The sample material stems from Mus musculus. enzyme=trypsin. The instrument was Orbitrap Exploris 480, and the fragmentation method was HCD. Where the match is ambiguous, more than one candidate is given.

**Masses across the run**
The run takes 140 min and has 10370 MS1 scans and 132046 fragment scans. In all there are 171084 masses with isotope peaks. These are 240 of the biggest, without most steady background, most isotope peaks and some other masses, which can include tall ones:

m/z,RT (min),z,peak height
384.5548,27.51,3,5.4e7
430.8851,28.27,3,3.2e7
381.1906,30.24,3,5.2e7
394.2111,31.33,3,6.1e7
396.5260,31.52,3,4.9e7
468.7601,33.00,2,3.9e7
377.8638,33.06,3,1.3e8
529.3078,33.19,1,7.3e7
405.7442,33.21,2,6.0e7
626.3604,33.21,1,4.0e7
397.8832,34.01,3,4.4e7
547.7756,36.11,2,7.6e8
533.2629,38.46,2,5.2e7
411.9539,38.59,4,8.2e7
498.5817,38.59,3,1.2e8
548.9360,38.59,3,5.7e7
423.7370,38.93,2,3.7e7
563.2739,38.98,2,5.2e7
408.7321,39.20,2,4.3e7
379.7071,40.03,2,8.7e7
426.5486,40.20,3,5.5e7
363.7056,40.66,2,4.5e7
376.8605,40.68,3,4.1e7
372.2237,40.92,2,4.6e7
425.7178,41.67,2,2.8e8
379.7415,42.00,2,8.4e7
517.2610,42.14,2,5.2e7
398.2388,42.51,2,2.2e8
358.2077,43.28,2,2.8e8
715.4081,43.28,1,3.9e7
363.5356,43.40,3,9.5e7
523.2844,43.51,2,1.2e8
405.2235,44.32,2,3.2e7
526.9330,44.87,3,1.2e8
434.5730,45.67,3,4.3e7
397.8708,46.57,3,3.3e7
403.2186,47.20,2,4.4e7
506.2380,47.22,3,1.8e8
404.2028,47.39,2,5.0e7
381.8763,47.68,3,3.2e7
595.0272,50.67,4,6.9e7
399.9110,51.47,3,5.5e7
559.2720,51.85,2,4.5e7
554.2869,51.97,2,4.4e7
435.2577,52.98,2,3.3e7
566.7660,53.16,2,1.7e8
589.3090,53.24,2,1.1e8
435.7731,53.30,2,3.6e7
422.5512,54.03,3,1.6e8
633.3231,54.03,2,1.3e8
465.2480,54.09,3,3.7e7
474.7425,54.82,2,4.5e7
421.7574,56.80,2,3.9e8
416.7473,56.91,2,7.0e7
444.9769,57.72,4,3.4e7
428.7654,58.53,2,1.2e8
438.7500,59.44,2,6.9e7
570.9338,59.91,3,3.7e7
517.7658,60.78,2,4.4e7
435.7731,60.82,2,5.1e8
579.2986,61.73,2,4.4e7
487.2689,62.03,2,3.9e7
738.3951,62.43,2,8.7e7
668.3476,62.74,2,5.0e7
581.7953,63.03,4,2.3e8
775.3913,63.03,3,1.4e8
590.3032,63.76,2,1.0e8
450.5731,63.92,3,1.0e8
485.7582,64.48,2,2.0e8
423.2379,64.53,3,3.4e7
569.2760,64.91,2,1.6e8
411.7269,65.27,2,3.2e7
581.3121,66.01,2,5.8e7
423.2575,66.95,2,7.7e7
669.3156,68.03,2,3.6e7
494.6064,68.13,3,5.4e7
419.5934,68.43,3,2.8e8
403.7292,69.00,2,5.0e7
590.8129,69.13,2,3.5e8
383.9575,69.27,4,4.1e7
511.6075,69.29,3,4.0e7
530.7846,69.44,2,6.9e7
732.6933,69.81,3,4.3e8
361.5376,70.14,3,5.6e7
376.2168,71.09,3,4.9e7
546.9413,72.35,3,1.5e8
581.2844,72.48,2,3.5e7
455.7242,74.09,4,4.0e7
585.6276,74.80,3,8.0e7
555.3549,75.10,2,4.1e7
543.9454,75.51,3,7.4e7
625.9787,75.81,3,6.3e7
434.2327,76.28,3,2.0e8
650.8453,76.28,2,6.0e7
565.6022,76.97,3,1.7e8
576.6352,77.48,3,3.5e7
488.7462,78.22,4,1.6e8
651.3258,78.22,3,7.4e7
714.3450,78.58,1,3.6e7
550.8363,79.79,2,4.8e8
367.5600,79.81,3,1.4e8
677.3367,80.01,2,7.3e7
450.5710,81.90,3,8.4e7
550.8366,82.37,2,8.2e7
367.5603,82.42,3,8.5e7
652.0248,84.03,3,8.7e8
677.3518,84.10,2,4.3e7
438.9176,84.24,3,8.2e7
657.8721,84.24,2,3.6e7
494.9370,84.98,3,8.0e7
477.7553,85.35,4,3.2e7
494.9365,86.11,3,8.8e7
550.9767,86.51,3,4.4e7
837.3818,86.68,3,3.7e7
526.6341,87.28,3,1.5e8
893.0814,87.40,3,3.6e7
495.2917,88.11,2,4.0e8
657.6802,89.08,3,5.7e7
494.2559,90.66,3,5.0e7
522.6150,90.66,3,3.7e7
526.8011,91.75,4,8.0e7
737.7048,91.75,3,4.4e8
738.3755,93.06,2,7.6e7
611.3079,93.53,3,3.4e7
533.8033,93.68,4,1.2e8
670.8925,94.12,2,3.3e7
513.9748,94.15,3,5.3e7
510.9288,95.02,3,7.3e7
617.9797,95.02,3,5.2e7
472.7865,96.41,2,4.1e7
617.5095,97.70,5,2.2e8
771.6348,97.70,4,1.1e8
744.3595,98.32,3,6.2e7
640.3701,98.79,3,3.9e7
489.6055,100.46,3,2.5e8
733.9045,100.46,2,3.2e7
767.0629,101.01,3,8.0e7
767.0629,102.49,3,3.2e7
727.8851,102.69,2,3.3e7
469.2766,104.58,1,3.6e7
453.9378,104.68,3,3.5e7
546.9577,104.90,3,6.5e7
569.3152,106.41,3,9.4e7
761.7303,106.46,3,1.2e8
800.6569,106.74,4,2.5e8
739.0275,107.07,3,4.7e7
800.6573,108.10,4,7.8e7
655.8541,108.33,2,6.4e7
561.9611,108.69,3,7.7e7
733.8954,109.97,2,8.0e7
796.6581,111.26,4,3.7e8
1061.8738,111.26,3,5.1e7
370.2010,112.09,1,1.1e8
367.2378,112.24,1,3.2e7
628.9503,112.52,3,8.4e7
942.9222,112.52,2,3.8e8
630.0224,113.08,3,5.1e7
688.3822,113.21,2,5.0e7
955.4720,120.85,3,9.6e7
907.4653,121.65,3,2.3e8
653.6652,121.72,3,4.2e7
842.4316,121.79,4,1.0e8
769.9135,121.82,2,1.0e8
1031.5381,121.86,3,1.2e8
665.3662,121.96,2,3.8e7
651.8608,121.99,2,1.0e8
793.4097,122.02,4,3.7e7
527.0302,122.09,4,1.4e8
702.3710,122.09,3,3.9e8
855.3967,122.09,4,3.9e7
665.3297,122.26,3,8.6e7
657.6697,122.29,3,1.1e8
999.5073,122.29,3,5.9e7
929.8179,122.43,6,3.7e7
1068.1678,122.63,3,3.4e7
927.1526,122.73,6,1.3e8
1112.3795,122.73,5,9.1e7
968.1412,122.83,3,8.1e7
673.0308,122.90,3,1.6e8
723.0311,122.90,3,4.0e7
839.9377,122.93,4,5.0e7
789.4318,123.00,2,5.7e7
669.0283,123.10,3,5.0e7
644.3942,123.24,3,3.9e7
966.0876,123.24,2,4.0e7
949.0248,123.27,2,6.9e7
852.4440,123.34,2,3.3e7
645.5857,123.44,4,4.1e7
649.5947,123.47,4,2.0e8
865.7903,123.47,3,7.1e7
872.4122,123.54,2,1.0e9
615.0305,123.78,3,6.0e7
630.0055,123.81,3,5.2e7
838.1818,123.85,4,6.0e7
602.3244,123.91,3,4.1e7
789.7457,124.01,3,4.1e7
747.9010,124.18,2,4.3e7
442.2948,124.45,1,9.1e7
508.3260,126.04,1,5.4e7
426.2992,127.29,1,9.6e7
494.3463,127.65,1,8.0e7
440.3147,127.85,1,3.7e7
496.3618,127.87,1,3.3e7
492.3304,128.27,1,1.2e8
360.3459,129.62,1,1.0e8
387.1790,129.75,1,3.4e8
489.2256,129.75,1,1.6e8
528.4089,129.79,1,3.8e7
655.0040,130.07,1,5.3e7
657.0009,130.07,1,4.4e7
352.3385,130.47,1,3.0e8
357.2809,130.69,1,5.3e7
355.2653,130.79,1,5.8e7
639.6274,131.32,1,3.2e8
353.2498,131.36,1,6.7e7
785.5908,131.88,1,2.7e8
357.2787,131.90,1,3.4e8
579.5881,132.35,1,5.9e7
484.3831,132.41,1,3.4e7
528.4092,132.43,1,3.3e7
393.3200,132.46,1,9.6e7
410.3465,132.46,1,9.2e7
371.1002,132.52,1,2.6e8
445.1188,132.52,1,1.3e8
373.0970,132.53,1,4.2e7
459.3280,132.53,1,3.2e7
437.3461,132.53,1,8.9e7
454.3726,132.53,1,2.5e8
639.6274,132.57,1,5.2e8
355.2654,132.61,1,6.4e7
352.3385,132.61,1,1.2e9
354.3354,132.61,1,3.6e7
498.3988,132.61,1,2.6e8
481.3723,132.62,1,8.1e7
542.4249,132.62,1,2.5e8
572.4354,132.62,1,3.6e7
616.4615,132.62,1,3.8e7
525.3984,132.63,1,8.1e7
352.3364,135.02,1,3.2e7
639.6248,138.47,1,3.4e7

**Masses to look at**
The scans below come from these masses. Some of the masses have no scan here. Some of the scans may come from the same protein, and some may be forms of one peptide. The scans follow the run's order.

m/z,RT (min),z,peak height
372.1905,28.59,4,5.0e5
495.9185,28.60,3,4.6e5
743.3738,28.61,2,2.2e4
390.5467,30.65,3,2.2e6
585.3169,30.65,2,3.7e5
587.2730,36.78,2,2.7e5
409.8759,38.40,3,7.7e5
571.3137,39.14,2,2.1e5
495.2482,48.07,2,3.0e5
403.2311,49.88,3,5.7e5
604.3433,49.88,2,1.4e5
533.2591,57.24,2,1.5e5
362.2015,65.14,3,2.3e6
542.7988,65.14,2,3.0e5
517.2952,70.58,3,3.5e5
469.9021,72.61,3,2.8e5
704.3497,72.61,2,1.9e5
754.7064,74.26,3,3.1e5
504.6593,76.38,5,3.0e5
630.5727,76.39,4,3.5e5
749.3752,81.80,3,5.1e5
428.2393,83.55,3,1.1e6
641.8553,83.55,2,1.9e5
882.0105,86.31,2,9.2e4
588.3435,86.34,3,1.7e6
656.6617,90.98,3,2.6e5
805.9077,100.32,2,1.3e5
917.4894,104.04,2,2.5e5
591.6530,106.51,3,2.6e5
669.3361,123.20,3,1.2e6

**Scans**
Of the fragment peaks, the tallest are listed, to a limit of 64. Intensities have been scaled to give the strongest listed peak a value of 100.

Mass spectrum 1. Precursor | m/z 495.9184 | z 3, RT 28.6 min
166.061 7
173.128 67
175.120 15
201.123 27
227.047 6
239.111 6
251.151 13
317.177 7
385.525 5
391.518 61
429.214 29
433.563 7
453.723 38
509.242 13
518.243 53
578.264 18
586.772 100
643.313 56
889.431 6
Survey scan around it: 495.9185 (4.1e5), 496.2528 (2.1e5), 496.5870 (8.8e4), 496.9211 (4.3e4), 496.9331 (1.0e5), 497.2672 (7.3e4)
ID: SLLHEGSESTNRR (99%)
Source protein: Phosphatidylinositol 3,4,5-trisphosphate 5-phosphatase 1 (Inpp5d, Q9ES52)
Fragment assignments: 175.120: y1 | 317.177: y5++ | 453.723: y8++ | 518.243: y9++ | 586.772: y10++ | 391.518: y10+++ | 643.313: y11++ | 429.214: y11+++ | 201.123: b2 | 578.264: b11++ | 509.242: y9-H2O++ | 173.128: a2 | 251.151: int. LH

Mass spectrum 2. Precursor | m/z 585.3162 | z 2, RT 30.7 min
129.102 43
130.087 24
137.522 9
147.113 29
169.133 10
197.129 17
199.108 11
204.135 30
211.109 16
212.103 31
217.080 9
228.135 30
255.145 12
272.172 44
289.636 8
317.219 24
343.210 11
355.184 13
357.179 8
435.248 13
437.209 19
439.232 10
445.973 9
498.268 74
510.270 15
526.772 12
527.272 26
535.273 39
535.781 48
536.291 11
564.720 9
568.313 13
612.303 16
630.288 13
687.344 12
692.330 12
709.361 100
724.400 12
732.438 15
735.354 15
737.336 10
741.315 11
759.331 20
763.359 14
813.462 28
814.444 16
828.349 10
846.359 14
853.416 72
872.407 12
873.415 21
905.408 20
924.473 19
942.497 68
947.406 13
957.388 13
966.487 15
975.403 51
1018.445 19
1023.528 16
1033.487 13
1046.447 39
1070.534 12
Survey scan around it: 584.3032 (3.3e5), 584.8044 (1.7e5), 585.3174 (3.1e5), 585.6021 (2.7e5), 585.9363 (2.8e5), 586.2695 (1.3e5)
ID: VQEARPGDLGK (99%)
Source protein: Phosphatidylinositol 3,4,5-trisphosphate 5-phosphatase 1 (Inpp5d, Q9ES52)
Fragment assignments: 147.113: y1 | 204.135: y2 | 317.219: y3 | 813.462: y8 | 942.497: y9 | 535.781: y10++ | 228.135: b2 | 357.179: b3 | 853.416: b8 | 1023.528: b10 | 129.102: y1-H2O | 130.087: y1-NH3 | 568.313: y6-H2O | 527.272: y10-NH3++ | 211.109: b2-NH3
Probable co-eluting peptide: ESRAEGESEAPNPEPR [z=3] - 272.172: y2 | 498.268: y4 | 630.288: b6 | 709.361: y6 | 759.331: b7 | 846.359: b8 | 975.403: b9 | 1046.447: b10

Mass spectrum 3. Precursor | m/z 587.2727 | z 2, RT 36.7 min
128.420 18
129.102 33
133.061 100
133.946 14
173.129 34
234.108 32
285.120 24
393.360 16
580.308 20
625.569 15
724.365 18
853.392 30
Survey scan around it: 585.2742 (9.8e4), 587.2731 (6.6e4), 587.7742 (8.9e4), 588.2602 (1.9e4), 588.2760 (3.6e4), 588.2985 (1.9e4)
ID: SLLHEGSESTN (99%)
Source protein: Phosphatidylinositol 3,4,5-trisphosphate 5-phosphatase 1 (Inpp5d, Q9ES52)
Fragment assignments: 133.061: y1 | 234.108: y2 | 580.308: b5 | 724.365: b7 | 173.129: a2

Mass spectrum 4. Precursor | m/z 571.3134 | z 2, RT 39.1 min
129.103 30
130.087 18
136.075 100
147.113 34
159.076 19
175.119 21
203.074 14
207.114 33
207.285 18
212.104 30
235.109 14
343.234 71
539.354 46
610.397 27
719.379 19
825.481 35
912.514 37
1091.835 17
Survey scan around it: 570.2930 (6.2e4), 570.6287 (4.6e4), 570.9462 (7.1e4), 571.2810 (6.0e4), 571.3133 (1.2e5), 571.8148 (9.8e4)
ID: ASASSQAPVPVK (99%)
Source protein: Phosphatidylinositol 3,4,5-trisphosphate 5-phosphatase 1 (Inpp5d, Q9ES52)
Fragment assignments: 147.113: y1 | 343.234: y3 | 539.354: y5 | 610.397: y6 | 825.481: y8 | 912.514: y9 | 159.076: b2 | 129.103: y1-H2O | 130.087: y1-NH3 | 212.104: b3-H2O

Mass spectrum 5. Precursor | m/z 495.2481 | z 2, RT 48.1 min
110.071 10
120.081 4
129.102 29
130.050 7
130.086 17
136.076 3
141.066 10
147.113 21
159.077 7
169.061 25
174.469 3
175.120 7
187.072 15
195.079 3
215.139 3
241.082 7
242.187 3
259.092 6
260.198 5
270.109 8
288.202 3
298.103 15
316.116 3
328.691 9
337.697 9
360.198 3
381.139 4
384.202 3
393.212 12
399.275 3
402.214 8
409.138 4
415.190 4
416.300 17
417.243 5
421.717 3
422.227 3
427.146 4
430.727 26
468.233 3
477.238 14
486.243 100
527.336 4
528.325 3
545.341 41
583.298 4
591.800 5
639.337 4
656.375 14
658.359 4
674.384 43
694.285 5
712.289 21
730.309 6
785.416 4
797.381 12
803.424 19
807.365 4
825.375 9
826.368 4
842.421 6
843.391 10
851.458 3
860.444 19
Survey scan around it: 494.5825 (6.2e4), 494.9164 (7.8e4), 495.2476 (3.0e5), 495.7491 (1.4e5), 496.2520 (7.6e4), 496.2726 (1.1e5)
ID: EDAERELK (80%) / EDAEERLK (15%)
Source protein: Unconventional myosin-VIIa (Myo7a, P97479), if the peptide is right
Fragment assignments for the first candidate: 147.113: y1 | 260.198: y2 | 545.341: y4 | 674.384: y5 | 337.697: y5++ | 860.444: y7 | 430.727: y7++ | 316.116: b3 | 730.309: b6 | 843.391: b7 | 129.102: y1-H2O | 130.086: y1-NH3 | 242.187: y2-H2O | 527.336: y4-H2O | 656.375: y5-H2O | 328.691: y5-H2O++ | 421.717: y7-H2O++ | 298.103: b3-H2O | 427.146: b4-H2O | 712.289: b6-H2O | 825.375: b7-H2O | 826.368: b7-NH3 | 486.243: prec-H2O++ | 159.077: int. DA-CO | 187.072: int. DA

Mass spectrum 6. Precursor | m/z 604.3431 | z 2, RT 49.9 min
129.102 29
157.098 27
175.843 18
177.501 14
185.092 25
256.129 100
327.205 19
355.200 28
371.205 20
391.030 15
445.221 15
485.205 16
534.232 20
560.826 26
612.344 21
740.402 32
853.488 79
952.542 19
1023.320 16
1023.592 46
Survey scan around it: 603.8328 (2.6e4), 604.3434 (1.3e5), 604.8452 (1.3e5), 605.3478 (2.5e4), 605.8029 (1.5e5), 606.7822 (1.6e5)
ID: SPAVLQLQHSK (99%)
Source protein: Phosphatidylinositol 3,4,5-trisphosphate 5-phosphatase 1 (Inpp5d, Q9ES52)
Fragment assignments: 371.205: y3 | 612.344: y5 | 740.402: y6 | 853.488: y7 | 1023.592: y9 | 560.826: y10++ | 185.092: b2 | 256.129: b3 | 355.200: b4 | 129.102: y1-H2O | 157.098: a2

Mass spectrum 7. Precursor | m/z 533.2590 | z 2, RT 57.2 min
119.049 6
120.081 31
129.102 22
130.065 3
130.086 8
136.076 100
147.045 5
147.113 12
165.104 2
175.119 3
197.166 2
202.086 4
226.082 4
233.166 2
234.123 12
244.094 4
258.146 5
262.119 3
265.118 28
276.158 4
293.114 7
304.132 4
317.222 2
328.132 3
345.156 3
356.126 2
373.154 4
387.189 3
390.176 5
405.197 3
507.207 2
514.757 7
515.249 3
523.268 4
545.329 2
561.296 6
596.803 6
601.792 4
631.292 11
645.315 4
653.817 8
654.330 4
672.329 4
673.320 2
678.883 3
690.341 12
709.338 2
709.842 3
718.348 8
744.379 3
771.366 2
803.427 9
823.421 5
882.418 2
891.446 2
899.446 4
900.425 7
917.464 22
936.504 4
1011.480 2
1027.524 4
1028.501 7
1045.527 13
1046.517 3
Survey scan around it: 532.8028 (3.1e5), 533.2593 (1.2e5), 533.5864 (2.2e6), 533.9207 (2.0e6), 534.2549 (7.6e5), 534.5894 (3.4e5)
ID: SSFLPEEEK (99%)
Source protein: Adenosine deaminase (Ada, P03958)
Fragment assignments: 147.113: y1 | 276.158: y2 | 405.197: y3 | 631.292: y5 | 744.379: y6 | 891.446: y7 | 129.102: y1-H2O | 130.086: y1-NH3 | 258.146: y2-H2O | 387.189: y3-H2O | 304.132: b3-H2O | 120.081: F immonium
Probable co-eluting peptide: YENFQNLEREEK [z=3] - 293.114: b2 | 561.296: y4 | 690.341: y5 | 803.427: y6 | 917.464: y7 | 1045.527: y8

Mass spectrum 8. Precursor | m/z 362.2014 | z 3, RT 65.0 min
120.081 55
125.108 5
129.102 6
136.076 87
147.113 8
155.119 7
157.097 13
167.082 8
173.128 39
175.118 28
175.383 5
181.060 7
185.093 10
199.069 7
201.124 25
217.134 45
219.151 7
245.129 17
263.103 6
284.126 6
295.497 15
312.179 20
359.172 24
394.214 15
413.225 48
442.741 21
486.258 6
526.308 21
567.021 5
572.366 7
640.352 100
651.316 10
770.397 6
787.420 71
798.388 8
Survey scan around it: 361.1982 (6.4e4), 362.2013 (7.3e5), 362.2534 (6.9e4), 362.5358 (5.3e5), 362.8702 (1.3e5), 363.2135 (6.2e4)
ID: LSPFNITHR (99%)
Source protein: Phosphatidylinositol 3,4,5-trisphosphate 5-phosphatase 1 (Inpp5d, Q9ES52)
Fragment assignments: 175.118: y1 | 312.179: y2 | 413.225: y3 | 526.308: y4 | 640.352: y5 | 787.420: y6 | 394.214: y6++ | 442.741: y7++ | 295.497: y7+++ | 486.258: y8++ | 201.124: b2 | 770.397: y6-NH3 | 173.128: a2 | 157.097: int. SP-CO | 167.082: int. SP-H2O | 185.093: int. SP | 217.134: int. PF-CO | 245.129: int. PF | 359.172: int. PFN | 120.081: F immonium

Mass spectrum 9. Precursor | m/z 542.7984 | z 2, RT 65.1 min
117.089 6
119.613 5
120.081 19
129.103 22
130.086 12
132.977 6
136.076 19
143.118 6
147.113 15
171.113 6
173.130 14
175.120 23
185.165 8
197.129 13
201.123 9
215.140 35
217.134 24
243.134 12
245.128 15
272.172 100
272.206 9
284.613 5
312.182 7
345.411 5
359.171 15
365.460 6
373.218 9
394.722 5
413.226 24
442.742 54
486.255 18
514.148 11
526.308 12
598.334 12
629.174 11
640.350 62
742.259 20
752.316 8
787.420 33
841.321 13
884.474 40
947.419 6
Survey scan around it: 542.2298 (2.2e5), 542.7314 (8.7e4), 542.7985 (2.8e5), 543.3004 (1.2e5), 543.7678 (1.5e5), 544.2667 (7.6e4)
Same neutral mass as scan 8, in a different charge state and at about the same time. Shared peaks include that scan's y1, y2, y3, y4, y5, y6, y7++ and y8++.
ID: LSPFNITHR (99%)
Source protein: Phosphatidylinositol 3,4,5-trisphosphate 5-phosphatase 1 (Inpp5d, Q9ES52)
Fragment assignments: 175.120: y1 | 312.182: y2 | 413.226: y3 | 526.308: y4 | 640.350: y5 | 787.420: y6 | 884.474: y7 | 442.742: y7++ | 486.255: y8++ | 201.123: b2 | 173.130: a2 | 197.129: int. IT-H2O | 215.140: int. IT | 217.134: int. PF-CO | 245.128: int. PF | 359.171: int. PFN | 120.081: F immonium

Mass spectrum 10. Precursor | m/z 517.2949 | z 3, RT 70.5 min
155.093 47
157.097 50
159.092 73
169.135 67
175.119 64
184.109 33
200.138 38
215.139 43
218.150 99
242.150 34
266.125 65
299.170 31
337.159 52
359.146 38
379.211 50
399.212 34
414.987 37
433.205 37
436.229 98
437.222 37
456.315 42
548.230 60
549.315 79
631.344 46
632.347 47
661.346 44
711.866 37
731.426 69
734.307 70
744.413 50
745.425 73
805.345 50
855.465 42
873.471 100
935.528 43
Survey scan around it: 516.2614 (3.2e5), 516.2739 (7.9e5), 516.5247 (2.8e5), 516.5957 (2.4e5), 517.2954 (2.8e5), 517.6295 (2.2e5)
ID: HQAVLKEIQDAVAK (99%)
Source protein: Antigen peptide transporter 2 (Tap2, P36371)
Fragment assignments: 218.150: y2 | 631.344: y6 | 744.413: y7 | 873.471: y8 | 266.125: b2 | 337.159: b3 | 436.229: b4 | 549.315: b5 | 200.138: y2-H2O | 855.465: y8-H2O | 242.150: int. AVA | 299.170: int. QAV

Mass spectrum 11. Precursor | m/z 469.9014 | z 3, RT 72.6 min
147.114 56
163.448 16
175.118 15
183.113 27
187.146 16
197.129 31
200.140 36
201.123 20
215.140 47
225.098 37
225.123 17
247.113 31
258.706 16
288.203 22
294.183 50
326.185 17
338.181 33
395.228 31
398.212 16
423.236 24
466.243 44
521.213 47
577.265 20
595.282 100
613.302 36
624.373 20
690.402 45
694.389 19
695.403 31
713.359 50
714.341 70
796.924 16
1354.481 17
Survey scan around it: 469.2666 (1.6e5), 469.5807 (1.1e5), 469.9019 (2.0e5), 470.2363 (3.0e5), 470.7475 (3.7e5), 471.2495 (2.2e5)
ID: HSLQEVTSMTFK (99%)
Source protein: Phosphatidylinositol 3,4,5-trisphosphate 5-phosphatase 1 (Inpp5d, Q9ES52)
Fragment assignments: 147.114: y1 | 294.183: y2 | 395.228: y3 | 613.302: y5 | 714.341: y6 | 225.098: b2 | 338.181: b3 | 466.243: b4 | 595.282: b5 | 398.212: y7-H2O++ | 577.265: b5-H2O | 183.113: int. SL-H2O | 201.123: int. SL

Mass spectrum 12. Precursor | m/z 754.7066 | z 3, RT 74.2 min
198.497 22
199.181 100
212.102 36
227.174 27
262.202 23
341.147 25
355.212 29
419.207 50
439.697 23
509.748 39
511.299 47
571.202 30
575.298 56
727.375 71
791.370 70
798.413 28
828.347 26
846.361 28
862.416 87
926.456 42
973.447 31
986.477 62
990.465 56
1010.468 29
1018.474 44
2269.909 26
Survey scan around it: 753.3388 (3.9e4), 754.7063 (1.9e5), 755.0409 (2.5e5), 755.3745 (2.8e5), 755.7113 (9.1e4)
ID: ILPNEDDKFTVQASEGVPM(+15.99)R (90%)
Source protein: Phosphatidylinositol 3,4,5-trisphosphate 5-phosphatase 1 (Inpp5d, Q9ES52)
Fragment assignments: 419.207: y3 | 575.298: y5 | 791.370: y7 | 862.416: y8 | 990.465: y9 | 1018.474: y18++ | 227.174: b2 | 511.299: y5-CH4SO | 798.413: y8-CH4SO | 973.447: y9-NH3 | 986.477: y18-CH4SO++ | 727.375: b13-H2O++ | 199.181: a2 | 212.102: int. PN | 341.147: int. PNE | 571.202: int. PNEDD

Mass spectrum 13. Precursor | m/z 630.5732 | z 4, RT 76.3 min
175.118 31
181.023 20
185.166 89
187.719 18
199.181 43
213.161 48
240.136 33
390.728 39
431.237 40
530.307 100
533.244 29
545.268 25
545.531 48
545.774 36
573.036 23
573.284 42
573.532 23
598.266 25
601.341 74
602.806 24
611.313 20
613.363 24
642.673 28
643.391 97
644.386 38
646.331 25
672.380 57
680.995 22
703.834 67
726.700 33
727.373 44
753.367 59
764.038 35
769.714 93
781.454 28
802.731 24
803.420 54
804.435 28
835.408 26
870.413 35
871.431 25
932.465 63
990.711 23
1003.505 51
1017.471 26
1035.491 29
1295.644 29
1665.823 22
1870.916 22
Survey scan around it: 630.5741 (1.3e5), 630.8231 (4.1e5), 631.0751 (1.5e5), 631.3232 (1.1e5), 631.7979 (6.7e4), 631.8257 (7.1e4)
ID: LVEHDQLRDGQDVYAHLVQQR (99%)
Source protein: Antigen peptide transporter 2 (Tap2, P36371)
Fragment assignments: 175.118: y1 | 431.237: y3 | 530.307: y4 | 643.391: y5 | 390.728: y6++ | 642.673: y16+++ | 726.700: y18+++ | 769.714: y19+++ | 802.731: y20+++ | 213.161: b2 | 240.136: b4++ | 646.331: b11++ | 703.834: b12++ | 753.367: b13++ | 870.413: b15++ | 545.268: b9-NH3++ | 573.284: b10-H2O++ | 185.166: a2

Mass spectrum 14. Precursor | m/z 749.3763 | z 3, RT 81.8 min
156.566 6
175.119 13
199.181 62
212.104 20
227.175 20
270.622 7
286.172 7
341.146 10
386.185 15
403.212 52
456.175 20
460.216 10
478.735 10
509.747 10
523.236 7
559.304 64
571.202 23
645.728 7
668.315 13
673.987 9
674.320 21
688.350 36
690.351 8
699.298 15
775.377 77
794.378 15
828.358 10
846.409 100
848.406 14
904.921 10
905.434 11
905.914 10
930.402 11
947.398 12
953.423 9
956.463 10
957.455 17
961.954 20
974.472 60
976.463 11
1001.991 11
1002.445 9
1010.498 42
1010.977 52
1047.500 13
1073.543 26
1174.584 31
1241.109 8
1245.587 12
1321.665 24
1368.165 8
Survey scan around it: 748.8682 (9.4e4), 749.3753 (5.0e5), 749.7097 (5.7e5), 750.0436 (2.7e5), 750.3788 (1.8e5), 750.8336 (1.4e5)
Relative to scan 12, this peptide measures about 15.99 Da lighter. Recurring here: that scan's b2. Shifted by that mass: that scan's y3 to 403.212, y5 to 559.304, y7 to 775.377, y8 to 846.409, y9 to 974.472.
ID: ILPNEDDKFTVQASEGVPMR (99%)
Source protein: Phosphatidylinositol 3,4,5-trisphosphate 5-phosphatase 1 (Inpp5d, Q9ES52)
Fragment assignments: 175.119: y1 | 403.212: y3 | 559.304: y5 | 688.350: y6 | 775.377: y7 | 846.409: y8 | 974.472: y9 | 1073.543: y10 | 1174.584: y11 | 1321.665: y12 | 904.921: y16++ | 961.954: y17++ | 673.987: y18+++ | 227.175: b2 | 386.185: y3-NH3 | 956.463: y9-H2O | 957.455: y9-NH3 | 478.735: y9-H2O++ | 953.423: y17-NH3++ | 199.181: a2 | 212.104: int. PN | 341.146: int. PNE | 456.175: int. PNED | 571.202: int. PNEDD | 699.298: int. PNEDDK

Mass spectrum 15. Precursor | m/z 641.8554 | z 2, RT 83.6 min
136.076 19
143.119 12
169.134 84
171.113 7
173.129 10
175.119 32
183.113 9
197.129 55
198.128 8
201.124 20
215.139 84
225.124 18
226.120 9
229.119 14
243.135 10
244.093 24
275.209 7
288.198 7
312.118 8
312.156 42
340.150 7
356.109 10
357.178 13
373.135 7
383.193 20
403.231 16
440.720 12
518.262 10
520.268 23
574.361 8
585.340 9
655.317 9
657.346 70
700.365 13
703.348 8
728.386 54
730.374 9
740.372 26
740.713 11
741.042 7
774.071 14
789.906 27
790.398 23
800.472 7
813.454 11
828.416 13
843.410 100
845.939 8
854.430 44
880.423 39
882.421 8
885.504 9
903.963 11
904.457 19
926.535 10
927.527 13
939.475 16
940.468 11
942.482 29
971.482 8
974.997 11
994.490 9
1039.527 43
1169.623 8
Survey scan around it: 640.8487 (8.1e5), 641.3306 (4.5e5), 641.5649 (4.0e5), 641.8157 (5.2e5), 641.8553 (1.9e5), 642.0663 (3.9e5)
ID: LDQLIDFYKK (90%)
Source protein: Phosphatidylinositol 3,4,5-trisphosphate 5-phosphatase 1 (Inpp5d, Q9ES52)
Fragment assignments: 275.209: y2 | 585.340: y4 | 700.365: y5 | 813.454: y6 | 926.535: y7 | 1169.623: y9 | 229.119: b2 | 357.178: b3 | 340.150: b3-NH3 | 828.416: b7-NH3 | 201.124: a2 | 136.076: Y immonium
Probable co-eluting peptide: EIDQEAAVEVSQLRDPQHDLDR [z=4] - 175.119: y1 | 243.135: b2 | 403.231: y3 | 518.262: y4 | 655.317: y5 | 880.423: y7

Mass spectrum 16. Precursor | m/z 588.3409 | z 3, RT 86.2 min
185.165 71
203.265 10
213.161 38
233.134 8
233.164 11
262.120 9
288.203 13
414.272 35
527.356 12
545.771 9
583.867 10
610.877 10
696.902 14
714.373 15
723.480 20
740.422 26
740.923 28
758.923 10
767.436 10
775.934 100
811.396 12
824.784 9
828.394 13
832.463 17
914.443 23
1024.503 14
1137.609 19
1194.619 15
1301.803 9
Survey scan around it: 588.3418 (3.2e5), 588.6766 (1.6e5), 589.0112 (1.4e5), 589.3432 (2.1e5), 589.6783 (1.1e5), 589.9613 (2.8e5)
ID: VLASGDNNRIPVIGPLK (99%)
Source protein: Lysosomal phospholipase A and acyltransferase (Pla2g15, Q8VEB4)
Fragment assignments: 414.272: y4 | 527.356: y5 | 723.480: y7 | 610.877: y11++ | 696.902: y13++ | 740.422: y14++ | 775.934: y15++ | 832.463: y16++ | 213.161: b2 | 1137.609: b11 | 767.436: y15-NH3++ | 185.165: a2 | 740.923: y14++ isotope

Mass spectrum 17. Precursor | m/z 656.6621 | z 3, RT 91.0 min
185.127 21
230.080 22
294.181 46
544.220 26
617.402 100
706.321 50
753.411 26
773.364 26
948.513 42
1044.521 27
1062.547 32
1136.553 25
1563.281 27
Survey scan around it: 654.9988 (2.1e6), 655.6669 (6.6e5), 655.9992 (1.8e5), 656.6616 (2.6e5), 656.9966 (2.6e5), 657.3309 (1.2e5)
ID: NDKANYSLNTDDPLIFK (90%)
Source protein: Adenosine deaminase (Ada, P03958)
Fragment assignments: 294.181: y2 | 617.402: y5 | 948.513: y8 | 1062.547: y9 | 230.080: b2 | 706.321: b6 | 1044.521: y9-H2O

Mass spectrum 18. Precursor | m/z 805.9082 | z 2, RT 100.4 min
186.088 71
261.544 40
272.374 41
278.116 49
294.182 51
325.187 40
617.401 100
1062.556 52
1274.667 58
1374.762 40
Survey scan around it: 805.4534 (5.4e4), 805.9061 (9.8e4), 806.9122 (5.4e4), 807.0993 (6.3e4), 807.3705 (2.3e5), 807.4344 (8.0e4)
Relative to scan 17, the neutral mass is about 357.16 Da lighter. Recurring here: scan 17's y2, y5 and y9.
ID: ANYSLNTDDPLIFK (90%)
Source protein: Adenosine deaminase (Ada, P03958)
Fragment assignments: 294.182: y2 | 617.401: y5 | 1062.556: y9 | 186.088: b2

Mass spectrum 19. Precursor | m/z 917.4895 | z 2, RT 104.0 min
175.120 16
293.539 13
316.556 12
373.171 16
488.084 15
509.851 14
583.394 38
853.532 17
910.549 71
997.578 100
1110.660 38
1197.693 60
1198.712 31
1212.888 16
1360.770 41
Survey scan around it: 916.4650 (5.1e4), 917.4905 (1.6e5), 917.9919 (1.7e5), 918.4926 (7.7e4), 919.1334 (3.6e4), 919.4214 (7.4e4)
ID: SGLDTYSLSGGGGVPVLVR (99%)
Source protein: Alpha-N-acetylglucosaminidase (Naglu, O88325)
Fragment assignments: 175.120: y1 | 583.394: y5 | 853.532: y9 | 910.549: y10 | 997.578: y11 | 1110.660: y12 | 1197.693: y13 | 1360.770: y14 | 373.171: b4

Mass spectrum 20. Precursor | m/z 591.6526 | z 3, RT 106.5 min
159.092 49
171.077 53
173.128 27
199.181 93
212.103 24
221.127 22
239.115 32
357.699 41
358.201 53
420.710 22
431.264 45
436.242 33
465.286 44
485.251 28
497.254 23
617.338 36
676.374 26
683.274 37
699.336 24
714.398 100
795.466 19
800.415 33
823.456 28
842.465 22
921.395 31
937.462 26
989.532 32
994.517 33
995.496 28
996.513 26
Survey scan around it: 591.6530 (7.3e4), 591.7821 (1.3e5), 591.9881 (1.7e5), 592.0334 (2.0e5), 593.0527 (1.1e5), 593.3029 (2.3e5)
ID: YIHAFVSLGAPWGGVAK (90%)
Source protein: Lysosomal phospholipase A and acyltransferase (Pla2g15, Q8VEB4)
Fragment assignments: 431.264: y5 | 617.338: y6 | 714.398: y7 | 357.699: y7++ | 842.465: y9 | 485.251: b4 | 800.415: b7-H2O | 497.254: int. PWGGV | 159.092: W immonium

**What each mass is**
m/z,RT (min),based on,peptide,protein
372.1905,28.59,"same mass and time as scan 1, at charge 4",SLLHEGSESTNRR,Inpp5d
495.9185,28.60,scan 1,SLLHEGSESTNRR,Inpp5d
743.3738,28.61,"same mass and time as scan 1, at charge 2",SLLHEGSESTNRR,Inpp5d
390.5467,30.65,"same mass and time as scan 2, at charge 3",VQEARPGDLGK,Inpp5d
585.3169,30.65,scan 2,VQEARPGDLGK,Inpp5d
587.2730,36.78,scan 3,SLLHEGSESTN,Inpp5d
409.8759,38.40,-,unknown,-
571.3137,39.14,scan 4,ASASSQAPVPVK,Inpp5d
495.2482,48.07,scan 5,EDAERELK (uncertain),"Myo7a, if the peptide is right"
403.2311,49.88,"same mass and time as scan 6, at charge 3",SPAVLQLQHSK,Inpp5d
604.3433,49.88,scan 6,SPAVLQLQHSK,Inpp5d
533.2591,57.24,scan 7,SSFLPEEEK,Ada
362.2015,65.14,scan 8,LSPFNITHR,Inpp5d
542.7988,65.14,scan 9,LSPFNITHR,Inpp5d
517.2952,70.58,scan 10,HQAVLKEIQDAVAK,Tap2
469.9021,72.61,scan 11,HSLQEVTSMTFK,Inpp5d
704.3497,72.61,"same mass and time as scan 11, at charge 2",HSLQEVTSMTFK,Inpp5d
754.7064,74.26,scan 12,ILPNEDDKFTVQASEGVPM(+15.99)R,Inpp5d
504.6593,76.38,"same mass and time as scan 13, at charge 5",LVEHDQLRDGQDVYAHLVQQR,Tap2
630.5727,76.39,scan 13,LVEHDQLRDGQDVYAHLVQQR,Tap2
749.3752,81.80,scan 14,ILPNEDDKFTVQASEGVPMR,Inpp5d
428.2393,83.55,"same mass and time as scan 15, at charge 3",LDQLIDFYKK,Inpp5d
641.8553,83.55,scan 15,LDQLIDFYKK,Inpp5d
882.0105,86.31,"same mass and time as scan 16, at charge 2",VLASGDNNRIPVIGPLK,Pla2g15
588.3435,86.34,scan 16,VLASGDNNRIPVIGPLK,Pla2g15
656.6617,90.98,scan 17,NDKANYSLNTDDPLIFK,Ada
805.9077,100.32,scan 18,ANYSLNTDDPLIFK,Ada
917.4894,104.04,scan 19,SGLDTYSLSGGGGVPVLVR,Naglu
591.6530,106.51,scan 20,YIHAFVSLGAPWGGVAK,Pla2g15
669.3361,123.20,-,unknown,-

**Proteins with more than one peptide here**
- Scans 1, 2, 3, 4, 6, 8, 9, 11, 12, 14 and 15: 9 peptides of Phosphatidylinositol 3,4,5-trisphosphate 5-phosphatase 1 (Inpp5d, Q9ES52). These scans cover residues 58-77, 82-91, 284-296, 470-481, 573-581, 989-999, 1113-1124 and 1152-1162 of its 1191 residues.
- Scans 7, 17 and 18: 3 peptides of Adenosine deaminase (Ada, P03958). These scans cover residues 285-301 and 332-340 of its 352 residues.
- Scans 10 and 13: 2 peptides of Antigen peptide transporter 2 (Tap2, P36371). These scans cover residues 313-326 and 679-699 of its 702 residues.
- Scans 16 and 20: 2 peptides of Lysosomal phospholipase A and acyltransferase (Pla2g15, Q8VEB4). These scans cover residues 219-235 and 239-255 of its 412 residues.